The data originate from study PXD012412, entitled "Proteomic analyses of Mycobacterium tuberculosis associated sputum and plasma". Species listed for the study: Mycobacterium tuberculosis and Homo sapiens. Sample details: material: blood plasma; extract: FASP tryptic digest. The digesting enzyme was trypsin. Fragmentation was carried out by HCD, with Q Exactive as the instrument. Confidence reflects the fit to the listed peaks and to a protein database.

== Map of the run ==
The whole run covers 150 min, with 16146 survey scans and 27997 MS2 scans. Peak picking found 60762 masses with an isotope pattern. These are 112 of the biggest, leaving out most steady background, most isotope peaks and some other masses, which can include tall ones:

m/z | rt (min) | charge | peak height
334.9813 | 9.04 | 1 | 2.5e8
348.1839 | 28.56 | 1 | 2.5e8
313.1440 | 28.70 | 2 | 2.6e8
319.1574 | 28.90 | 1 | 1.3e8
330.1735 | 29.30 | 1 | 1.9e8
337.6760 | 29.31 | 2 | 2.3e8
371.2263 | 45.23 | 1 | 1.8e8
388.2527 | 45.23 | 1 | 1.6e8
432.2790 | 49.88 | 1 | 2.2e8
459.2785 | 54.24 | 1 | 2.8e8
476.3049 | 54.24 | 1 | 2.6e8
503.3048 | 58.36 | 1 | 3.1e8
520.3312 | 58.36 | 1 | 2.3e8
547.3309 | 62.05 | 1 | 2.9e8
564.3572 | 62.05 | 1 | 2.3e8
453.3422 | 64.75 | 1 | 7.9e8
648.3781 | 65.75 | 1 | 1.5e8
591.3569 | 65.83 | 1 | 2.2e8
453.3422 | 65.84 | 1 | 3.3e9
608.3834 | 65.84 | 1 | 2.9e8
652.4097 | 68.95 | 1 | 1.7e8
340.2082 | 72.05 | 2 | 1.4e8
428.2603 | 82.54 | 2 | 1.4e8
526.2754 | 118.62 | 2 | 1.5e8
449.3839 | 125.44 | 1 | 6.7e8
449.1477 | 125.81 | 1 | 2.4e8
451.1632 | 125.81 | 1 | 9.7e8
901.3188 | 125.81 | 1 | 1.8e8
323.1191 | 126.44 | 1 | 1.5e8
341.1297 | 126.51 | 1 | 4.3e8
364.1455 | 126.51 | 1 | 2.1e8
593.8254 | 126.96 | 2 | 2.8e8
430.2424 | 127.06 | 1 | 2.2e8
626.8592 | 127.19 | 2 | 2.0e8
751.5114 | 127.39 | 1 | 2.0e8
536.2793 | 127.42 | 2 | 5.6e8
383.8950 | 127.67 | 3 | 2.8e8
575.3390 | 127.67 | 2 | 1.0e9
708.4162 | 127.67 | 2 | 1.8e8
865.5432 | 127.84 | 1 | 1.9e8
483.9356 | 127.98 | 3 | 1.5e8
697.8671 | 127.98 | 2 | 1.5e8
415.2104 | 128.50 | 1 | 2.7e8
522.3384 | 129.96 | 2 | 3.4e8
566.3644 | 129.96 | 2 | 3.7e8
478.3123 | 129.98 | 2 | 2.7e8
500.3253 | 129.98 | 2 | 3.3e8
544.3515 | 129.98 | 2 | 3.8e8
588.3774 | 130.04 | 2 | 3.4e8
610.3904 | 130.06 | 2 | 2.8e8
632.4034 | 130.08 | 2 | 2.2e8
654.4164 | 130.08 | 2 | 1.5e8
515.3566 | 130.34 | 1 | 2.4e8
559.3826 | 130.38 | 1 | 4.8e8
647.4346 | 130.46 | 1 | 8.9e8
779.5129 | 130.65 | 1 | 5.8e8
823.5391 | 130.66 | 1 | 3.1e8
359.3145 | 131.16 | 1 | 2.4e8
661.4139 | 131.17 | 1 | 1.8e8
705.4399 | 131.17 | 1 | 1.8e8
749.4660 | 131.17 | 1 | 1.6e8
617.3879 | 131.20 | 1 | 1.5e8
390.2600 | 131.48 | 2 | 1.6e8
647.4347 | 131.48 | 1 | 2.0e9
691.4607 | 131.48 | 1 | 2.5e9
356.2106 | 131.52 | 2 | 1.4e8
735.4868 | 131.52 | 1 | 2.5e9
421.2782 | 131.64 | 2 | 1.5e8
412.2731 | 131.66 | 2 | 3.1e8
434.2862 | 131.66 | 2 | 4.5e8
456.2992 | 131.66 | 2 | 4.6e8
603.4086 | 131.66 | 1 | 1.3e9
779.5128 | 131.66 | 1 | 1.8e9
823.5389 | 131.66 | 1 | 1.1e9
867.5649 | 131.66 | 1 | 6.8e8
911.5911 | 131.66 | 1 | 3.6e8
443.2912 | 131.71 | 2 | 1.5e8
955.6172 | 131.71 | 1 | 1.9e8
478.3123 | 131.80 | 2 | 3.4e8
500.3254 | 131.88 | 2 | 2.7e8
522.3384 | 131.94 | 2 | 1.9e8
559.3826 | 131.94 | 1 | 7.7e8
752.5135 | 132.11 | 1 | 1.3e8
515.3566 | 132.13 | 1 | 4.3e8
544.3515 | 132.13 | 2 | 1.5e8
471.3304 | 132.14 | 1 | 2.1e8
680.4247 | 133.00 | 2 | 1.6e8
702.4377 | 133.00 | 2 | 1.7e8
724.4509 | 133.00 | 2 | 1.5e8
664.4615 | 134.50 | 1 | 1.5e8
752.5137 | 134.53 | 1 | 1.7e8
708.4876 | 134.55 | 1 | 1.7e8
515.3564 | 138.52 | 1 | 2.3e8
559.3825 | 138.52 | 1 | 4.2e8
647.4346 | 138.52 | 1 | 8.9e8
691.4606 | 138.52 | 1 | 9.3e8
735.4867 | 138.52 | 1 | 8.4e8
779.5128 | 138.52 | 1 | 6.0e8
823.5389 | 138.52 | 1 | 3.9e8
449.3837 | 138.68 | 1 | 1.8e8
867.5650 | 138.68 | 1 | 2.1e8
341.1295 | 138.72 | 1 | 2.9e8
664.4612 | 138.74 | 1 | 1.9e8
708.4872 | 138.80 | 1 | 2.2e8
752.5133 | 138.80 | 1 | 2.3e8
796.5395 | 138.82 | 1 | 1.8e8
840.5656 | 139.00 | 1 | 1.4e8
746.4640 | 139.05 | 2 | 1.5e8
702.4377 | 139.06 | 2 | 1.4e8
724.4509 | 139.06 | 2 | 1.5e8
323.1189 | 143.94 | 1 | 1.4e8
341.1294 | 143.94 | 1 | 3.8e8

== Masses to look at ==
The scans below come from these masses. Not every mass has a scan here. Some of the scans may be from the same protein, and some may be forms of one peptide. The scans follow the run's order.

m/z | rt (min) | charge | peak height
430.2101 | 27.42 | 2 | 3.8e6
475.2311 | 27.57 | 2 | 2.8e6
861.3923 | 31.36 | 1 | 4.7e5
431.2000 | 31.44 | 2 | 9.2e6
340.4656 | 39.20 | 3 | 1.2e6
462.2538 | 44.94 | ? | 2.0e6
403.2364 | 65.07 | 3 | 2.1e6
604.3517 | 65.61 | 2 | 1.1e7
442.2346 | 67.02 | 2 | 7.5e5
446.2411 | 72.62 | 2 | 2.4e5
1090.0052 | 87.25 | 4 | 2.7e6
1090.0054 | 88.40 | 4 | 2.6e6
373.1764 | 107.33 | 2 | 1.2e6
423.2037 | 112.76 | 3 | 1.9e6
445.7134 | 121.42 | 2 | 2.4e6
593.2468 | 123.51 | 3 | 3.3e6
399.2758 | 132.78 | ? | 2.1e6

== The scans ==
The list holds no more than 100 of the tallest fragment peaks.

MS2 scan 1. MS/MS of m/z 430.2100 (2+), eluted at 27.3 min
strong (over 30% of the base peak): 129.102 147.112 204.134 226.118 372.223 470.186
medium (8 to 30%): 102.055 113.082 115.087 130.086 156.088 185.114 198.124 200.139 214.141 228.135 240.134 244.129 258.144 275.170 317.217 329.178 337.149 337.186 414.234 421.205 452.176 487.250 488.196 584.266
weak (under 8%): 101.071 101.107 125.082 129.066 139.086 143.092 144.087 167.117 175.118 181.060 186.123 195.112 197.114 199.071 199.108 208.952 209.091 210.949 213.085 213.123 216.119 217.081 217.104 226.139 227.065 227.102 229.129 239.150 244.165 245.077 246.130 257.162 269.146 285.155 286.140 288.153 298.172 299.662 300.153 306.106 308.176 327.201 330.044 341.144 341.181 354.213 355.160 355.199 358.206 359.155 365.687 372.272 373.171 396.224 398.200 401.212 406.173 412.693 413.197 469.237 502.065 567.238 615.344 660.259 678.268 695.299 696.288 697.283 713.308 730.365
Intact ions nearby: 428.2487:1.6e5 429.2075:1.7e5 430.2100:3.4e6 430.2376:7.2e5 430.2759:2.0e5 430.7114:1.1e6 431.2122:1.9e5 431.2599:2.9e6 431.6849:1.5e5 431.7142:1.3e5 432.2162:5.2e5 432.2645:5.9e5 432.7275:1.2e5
Peak labels: {"y1 +K": 147.11, "y2 +Q": 275.17, "y3 +P": 372.22, "y4 +D": 487.25, "y4^2": 244.13, "y5 +K": 615.34, "y5^2": 308.18, "y6 +D": 730.37, "y6^2": 365.69, "b2 +ED": 245.08, "b3 +K": 373.17, "b4 +D": 488.20, "b6 +PQ": 713.31, "y1-18": 129.10, "y1-17": 130.09, "y2-18": 257.16, "y2-17": 258.14, "y3-18": 354.21, "y3-17": 355.20, "y4-18": 469.24, "y5-17^2": 299.66, "b2-18": 227.07, "b3-18": 355.16, "b4-18": 470.19, "b5-18": 567.24, "b6-18": 695.30, "b6-17": 696.29, "a1": 102.06, "a2": 217.08, "precursor-18^2": 421.21, "int PQ-28": 198.12, "int DP": 213.09, "int PQ": 226.12, "int DPQ": 341.14, "int KDP": 341.18, "int DKD": 359.16, "imm. Q": 101.07, "imm. K": 101.11}
Match: EDKDPQK
Confidence: 99%
Other contenders: none close
Source protein: Neutrophil gelatinase-associated lipocalin (LCN2, P80188)

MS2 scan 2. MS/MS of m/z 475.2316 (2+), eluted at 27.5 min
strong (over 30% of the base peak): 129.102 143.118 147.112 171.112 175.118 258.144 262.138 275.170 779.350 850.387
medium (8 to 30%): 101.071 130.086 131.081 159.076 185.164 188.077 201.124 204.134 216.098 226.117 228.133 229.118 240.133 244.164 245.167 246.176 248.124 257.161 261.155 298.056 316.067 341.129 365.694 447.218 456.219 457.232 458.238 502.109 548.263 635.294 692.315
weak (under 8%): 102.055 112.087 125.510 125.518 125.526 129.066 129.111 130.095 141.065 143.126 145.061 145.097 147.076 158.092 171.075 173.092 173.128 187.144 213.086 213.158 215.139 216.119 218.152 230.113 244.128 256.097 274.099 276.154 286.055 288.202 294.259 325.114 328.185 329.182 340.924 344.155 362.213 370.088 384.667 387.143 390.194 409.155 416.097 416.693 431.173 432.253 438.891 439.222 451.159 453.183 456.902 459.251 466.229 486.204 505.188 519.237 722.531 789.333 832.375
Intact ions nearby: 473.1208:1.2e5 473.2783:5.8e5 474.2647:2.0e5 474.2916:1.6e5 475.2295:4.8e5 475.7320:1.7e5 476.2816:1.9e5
Peak labels: {"y1 +K": 147.11, "y2 +Q": 275.17, "y3 +D": 390.19, "y4 +G": 447.22, "y5 +T": 548.26, "y6 +S": 635.29, "y7 +G": 692.32, "y8 +S": 779.35, "y9 +A": 850.39, "b2 +VA": 171.11, "b3 +S": 258.14, "y1-18": 129.10, "y1-17": 130.09, "y2-18": 257.16, "y9-18": 832.38, "y9-18^2": 416.69, "b3-18": 240.13, "a2": 143.12, "precursor-18^2": 466.23, "int AS-28": 131.08, "int AS-18": 141.07, "int SG": 145.06, "int AS": 159.08, "int ASG": 216.10, "imm. Q": 101.07}
Match: VASGSTGDQK
Confidence: 99%
Other contenders: none close
Source protein: Protein-arginine deiminase type-4 (PADI4, Q9UM07)

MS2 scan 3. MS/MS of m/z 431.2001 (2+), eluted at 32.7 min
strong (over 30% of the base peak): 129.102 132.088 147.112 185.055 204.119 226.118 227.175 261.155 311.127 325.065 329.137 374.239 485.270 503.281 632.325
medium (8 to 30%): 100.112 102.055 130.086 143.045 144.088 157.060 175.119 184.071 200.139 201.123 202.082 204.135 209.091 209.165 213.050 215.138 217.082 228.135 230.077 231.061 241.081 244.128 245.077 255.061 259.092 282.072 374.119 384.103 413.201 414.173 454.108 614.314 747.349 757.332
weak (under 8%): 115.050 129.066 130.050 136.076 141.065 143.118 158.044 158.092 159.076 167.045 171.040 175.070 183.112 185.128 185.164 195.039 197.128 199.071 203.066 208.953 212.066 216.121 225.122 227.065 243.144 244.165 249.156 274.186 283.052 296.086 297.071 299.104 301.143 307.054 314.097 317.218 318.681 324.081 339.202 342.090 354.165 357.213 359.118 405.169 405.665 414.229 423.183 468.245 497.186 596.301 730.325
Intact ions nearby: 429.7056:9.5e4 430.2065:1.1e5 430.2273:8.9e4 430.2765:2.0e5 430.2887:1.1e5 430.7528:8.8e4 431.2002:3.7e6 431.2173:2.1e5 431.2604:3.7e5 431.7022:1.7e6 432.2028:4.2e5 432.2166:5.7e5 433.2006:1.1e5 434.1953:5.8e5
Peak labels: {"y1 +K": 147.11, "y2 +N": 261.16, "y3 +L": 374.24, "y4 +E": 503.28, "y5 +E": 632.33, "y6 +D": 747.35, "b2 +ND": 230.08, "b3 +E": 359.12, "y1-18": 129.10, "y1-17": 130.09, "y2-18": 243.14, "y2-17": 244.13, "y3-17": 357.21, "y4-18": 485.27, "y5-18": 614.31, "y6-17": 730.33, "b2-18": 212.07, "b2-17": 213.05, "b3-17": 342.09, "a2": 202.08, "int DEE": 374.12, "imm. E": 102.06}
Match: NDEELNK
Confidence: 99%
Other contenders: none close
Source protein: Histone H2A type 1-B/E (H2AC4, P04908) (or a close relative)

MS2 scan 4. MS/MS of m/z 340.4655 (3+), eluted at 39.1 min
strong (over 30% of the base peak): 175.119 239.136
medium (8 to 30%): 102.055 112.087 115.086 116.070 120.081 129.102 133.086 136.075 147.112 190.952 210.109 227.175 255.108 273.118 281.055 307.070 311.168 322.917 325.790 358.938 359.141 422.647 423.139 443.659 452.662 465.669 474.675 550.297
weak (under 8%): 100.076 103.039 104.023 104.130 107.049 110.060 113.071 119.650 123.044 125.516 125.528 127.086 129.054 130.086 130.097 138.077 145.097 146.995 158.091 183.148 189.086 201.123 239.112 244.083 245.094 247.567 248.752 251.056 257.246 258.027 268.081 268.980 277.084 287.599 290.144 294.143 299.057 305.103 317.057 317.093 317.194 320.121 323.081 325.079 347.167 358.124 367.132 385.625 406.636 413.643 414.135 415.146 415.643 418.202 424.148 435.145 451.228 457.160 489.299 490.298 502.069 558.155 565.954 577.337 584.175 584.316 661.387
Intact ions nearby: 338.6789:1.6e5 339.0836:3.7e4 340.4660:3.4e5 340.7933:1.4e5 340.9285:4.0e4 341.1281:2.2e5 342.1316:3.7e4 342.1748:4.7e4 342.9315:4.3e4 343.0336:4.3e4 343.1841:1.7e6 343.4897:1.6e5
Peak labels: no ion series assigned
Match: none found

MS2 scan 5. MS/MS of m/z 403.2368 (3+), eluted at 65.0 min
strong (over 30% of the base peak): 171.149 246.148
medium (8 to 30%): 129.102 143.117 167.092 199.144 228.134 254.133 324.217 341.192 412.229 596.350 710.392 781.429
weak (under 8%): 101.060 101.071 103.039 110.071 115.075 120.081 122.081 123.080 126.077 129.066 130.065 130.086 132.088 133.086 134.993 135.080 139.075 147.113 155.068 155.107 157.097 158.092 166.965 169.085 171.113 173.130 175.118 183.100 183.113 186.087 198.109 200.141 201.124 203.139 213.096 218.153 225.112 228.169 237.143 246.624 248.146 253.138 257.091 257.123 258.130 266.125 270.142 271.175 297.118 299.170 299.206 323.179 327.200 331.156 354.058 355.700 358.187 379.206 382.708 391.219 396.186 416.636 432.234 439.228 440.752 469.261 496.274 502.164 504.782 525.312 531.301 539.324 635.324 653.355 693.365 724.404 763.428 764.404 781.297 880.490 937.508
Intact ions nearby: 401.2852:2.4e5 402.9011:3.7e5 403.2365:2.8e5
Peak labels: no ion series assigned
Match: not identified

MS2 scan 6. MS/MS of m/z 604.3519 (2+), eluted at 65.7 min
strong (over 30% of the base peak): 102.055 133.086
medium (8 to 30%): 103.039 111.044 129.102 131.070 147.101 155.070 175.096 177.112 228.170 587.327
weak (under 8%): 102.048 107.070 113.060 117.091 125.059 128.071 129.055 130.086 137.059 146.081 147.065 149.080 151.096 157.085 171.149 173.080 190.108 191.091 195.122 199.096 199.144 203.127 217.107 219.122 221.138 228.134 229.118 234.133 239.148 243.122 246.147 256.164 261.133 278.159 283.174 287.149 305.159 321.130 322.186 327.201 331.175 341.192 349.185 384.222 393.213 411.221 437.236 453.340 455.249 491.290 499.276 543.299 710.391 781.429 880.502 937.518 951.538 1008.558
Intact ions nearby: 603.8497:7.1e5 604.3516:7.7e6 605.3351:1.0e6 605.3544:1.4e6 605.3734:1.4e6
Peak labels: no ion series assigned
Match: not identified

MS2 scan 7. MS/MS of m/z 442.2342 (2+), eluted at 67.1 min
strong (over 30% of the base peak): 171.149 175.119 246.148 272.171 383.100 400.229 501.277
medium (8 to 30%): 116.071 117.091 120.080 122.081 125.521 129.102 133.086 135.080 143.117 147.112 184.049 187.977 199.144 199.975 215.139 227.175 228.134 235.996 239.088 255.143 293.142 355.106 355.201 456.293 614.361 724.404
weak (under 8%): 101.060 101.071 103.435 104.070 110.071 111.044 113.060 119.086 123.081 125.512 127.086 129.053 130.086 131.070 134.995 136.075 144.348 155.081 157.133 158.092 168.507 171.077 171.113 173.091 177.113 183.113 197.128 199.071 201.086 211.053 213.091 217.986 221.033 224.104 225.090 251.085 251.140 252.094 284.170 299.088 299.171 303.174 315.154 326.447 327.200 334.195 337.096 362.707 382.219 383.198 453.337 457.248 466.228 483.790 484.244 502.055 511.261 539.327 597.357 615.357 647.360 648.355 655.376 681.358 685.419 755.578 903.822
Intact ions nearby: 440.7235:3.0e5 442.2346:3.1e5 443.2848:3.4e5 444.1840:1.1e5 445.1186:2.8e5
Peak labels: {"y1 +R": 175.12, "y2 +Q": 303.17, "y3 +P": 400.23, "y4 +T": 501.28, "y4^2": 251.14, "b2 +Q[Ammonia-loss]T": 213.09, "b4 +LG": 383.20, "b5 +T": 484.24, "y1-17": 158.09, "y3-18": 382.22, "b5-18": 466.23, "imm. Q": 101.07}
Match: Q[Ammonia-loss]TLGTPQR
Confidence: 20%
Other contenders: Q[Ammonia-loss]TGLTPQR (confidence 10%); VSPAEQPR (confidence 5%)
Source protein: Nck-associated protein 5 (NCKAP5, O14513), if the peptide is right

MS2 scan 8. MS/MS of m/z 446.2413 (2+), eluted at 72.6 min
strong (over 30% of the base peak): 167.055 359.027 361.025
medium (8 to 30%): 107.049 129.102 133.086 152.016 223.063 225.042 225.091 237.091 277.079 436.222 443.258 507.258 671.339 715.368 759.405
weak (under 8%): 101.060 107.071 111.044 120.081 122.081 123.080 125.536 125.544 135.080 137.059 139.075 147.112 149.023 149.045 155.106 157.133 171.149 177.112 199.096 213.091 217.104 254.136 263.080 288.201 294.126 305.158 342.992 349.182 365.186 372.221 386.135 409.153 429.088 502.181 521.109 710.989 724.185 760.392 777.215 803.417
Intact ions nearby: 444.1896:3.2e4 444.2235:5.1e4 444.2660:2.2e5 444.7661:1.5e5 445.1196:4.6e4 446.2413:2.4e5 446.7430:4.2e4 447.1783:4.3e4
Peak labels: {"y1 +K": 147.11, "y3 +M[Oxidation]A": 365.19, "y4 +A": 436.22, "y5 +A": 507.26, "y5^2": 254.14, "y1-18": 129.10, "y4-64": 372.22, "y5-64": 443.26}
Match: GNVLAAM[Oxidation]AK picked at isotope +1
Confidence: 50%
Other contenders: none close
Source protein: Helicase (helZ, A0AAD2IUA5, Mycobacterium tuberculosis), if the peptide is right

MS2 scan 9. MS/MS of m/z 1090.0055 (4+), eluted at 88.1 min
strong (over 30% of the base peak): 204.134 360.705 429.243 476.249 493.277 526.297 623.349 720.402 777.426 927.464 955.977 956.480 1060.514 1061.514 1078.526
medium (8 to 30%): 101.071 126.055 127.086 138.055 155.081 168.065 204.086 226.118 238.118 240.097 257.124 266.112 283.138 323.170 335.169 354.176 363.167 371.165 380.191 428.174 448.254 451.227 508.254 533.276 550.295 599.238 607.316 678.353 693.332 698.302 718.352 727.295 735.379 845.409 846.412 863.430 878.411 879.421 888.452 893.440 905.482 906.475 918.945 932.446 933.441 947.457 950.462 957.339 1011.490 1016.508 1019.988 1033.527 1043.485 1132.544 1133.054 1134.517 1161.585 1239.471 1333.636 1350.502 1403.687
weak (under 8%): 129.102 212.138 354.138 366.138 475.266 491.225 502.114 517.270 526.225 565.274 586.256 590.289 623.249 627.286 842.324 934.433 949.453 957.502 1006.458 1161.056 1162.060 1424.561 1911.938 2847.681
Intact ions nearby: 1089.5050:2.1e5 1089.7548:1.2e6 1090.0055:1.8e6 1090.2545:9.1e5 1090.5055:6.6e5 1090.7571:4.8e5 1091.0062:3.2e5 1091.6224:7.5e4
Peak labels: no ion series assigned
Match: none found

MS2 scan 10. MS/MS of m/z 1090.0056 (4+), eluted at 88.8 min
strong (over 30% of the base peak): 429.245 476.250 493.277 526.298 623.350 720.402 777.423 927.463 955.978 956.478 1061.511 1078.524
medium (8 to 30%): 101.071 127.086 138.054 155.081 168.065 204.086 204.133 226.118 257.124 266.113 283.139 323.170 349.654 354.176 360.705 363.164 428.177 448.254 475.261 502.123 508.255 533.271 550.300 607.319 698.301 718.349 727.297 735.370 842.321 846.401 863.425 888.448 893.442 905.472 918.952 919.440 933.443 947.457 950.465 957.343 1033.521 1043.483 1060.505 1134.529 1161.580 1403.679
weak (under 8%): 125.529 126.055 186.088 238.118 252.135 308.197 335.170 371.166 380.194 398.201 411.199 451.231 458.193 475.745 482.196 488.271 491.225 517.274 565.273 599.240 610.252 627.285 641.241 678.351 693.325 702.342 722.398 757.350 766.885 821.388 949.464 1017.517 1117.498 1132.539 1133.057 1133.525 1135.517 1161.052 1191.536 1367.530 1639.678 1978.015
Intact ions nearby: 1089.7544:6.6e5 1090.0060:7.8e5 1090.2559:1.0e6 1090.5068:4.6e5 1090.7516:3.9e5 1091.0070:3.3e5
Peak labels: no ion series assigned
Match: unidentified

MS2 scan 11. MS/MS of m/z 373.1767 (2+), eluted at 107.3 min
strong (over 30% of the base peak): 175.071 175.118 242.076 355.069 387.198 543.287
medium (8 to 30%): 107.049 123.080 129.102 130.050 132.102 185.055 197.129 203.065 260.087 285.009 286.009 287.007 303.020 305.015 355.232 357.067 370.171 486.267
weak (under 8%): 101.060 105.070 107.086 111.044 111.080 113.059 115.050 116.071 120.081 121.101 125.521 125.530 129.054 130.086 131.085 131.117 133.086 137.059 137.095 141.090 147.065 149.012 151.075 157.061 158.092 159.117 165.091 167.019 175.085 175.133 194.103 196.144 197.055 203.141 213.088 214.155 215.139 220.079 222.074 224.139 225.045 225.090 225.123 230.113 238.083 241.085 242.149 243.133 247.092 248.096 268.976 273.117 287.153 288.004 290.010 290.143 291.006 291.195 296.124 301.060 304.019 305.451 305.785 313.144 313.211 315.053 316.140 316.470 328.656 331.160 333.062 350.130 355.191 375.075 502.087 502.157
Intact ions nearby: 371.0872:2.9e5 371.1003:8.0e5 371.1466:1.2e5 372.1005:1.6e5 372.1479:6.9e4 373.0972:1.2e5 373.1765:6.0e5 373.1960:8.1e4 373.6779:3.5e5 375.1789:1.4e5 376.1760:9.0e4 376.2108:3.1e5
Peak labels: {"y1 +R": 175.12, "y2 +D": 290.14, "y3 +P": 387.20, "y4 +V": 486.27, "y5 +G": 543.29, "b2 +DS": 203.07, "b3 +G": 260.09, "y1-17": 158.09, "y2-17": 273.12, "y3-17": 370.17, "b2-18": 185.06, "b3-18": 242.08, "a2": 175.07, "int VP": 197.13, "int PD": 213.09}
Match: DSGVPDR
Confidence: 99%
Other contenders: none close
Source protein: Immunoglobulin kappa variable 2D-30 (IGKV2D-30, A0A075B6S6) (or a close relative)

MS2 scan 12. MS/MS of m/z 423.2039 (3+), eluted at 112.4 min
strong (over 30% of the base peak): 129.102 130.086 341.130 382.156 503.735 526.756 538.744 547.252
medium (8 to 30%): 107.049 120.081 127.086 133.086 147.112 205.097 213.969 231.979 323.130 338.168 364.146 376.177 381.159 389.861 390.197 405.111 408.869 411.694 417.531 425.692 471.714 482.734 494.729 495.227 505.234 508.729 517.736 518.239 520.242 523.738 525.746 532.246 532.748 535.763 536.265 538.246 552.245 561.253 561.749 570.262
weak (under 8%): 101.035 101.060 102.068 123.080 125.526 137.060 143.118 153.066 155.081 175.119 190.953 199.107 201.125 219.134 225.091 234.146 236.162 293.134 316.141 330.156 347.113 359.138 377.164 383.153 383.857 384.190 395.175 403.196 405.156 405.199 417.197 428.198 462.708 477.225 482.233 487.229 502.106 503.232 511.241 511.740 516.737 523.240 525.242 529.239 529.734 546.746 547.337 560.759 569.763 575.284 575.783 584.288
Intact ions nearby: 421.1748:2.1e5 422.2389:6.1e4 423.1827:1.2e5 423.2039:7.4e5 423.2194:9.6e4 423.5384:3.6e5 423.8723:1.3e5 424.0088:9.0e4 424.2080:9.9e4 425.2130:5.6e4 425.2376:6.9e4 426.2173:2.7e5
Peak labels: no ion series assigned
Match: unassigned

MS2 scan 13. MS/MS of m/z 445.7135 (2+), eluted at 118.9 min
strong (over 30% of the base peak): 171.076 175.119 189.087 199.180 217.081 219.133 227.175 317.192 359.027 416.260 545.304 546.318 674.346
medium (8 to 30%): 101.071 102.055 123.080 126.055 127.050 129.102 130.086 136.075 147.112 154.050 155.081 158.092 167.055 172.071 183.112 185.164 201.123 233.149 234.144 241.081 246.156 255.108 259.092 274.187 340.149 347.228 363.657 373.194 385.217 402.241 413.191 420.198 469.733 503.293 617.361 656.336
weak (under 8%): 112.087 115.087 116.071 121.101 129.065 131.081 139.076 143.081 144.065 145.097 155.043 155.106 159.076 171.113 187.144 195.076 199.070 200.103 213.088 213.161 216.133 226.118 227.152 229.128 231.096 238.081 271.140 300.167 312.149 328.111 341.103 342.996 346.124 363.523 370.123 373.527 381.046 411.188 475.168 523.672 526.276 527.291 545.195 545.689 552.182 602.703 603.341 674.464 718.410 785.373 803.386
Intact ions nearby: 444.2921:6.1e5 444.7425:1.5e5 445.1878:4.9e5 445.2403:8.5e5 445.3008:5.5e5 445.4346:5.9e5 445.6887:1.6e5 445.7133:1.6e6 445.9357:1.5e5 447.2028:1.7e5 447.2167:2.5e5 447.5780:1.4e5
Peak labels: {"y1 +R": 175.12, "y2 +A": 246.16, "y3 +A": 317.19, "y4 +V": 416.26, "y5 +E": 545.30, "y6 +E": 674.35, "y7 +E": 803.39, "b2 +SE": 217.08, "b3 +E": 346.12, "b4 +E": 475.17, "y1-17": 158.09, "y2-17": 229.13, "y3-17": 300.17, "y5-18": 527.29, "y6-18": 656.34, "y7-18": 785.37, "b2-18": 199.07, "b3-18": 328.11, "a2": 189.09, "imm. E": 102.06, "imm. R-17": 112.09}
Match: SEEEVAAR
Confidence: 99%
Other contenders: none close
Source protein: Lactotransferrin (LTF, P02788)

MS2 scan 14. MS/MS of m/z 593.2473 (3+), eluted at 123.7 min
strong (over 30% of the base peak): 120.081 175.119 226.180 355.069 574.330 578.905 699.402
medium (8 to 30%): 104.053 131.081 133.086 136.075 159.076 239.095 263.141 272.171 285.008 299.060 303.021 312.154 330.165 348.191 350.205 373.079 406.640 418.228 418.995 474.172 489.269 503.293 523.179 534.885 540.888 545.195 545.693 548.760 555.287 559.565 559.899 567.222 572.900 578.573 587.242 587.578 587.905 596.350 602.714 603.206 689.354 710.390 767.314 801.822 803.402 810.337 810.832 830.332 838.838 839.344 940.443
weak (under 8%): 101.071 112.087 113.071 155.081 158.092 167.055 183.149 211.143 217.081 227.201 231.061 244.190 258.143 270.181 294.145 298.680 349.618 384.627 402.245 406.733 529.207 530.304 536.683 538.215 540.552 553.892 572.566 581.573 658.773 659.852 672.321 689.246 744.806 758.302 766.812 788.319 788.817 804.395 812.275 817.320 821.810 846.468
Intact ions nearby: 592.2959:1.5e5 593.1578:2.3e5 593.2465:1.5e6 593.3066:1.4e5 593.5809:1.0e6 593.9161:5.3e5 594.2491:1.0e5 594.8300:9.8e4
Peak labels: {"y1 +R": 175.12, "y3 +QV": 402.25, "y4 +T": 503.29, "y5 +A": 574.33, "y6 +D": 689.35, "y7 +N": 803.40, "y13^2": 766.81, "y14^2 +S": 810.34, "y15^2 +G": 838.84, "y15^3": 559.57, "b2 +TG": 159.08, "b8": 812.28, "y1-17": 158.09, "y6-17": 672.32, "y13-17^2": 758.30, "y14-17^2": 801.82, "y15-17^2": 830.33, "a2": 131.08, "precursor-18^3": 587.24, "precursor-17^3": 587.58, "imm. Q": 101.07, "imm. R-17": 112.09, "imm. Y": 136.08, "y15^3 isotope": 559.90, "y13^2 isotope": 767.31, "y14^2 isotope": 810.83, "y15^2 isotope": 839.34}
Match: TGSGDIENYNDATQVR, carrying a calcium ion in place of two protons (+37.947 Da) at an undetermined site
Confidence: 90%
Other contenders: none close
Source protein: Alpha-amylase 1A (AMY1A, P0DUB6) (or a close relative)

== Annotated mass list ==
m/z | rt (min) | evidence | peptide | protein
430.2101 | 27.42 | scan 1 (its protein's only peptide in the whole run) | EDKDPQK | LCN2 (rests on one peptide)
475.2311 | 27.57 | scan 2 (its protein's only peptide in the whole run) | VASGSTGDQK | PADI4 (rests on one peptide)
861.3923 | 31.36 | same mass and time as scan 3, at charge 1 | NDEELNK | H2AC4 (or a close relative)
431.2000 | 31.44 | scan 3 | NDEELNK | H2AC4 (or a close relative)
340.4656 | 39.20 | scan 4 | unknown | -
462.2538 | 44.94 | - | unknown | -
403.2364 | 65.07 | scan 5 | unknown | -
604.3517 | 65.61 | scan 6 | unknown | -
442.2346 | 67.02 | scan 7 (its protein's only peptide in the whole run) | Q[Ammonia-loss]TLGTPQR (only a guess) | NCKAP5, if the peptide is right (rests on one peptide)
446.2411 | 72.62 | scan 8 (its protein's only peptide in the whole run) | GNVLAAM[Oxidation]AK picked at isotope +1 (only a guess) | helZ, if the peptide is right (rests on one peptide)
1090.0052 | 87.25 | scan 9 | unknown | -
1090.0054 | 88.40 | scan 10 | unknown | -
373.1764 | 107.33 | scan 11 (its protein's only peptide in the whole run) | DSGVPDR | IGKV2D-30 (or a close relative) (rests on one peptide)
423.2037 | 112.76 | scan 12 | unknown | -
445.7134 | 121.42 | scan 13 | SEEEVAAR | LTF
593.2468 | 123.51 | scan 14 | TGSGDIENYNDATQVR plus a calcium ion in place of two protons (+37.947 Da), site not determined | AMY1A (or a close relative)
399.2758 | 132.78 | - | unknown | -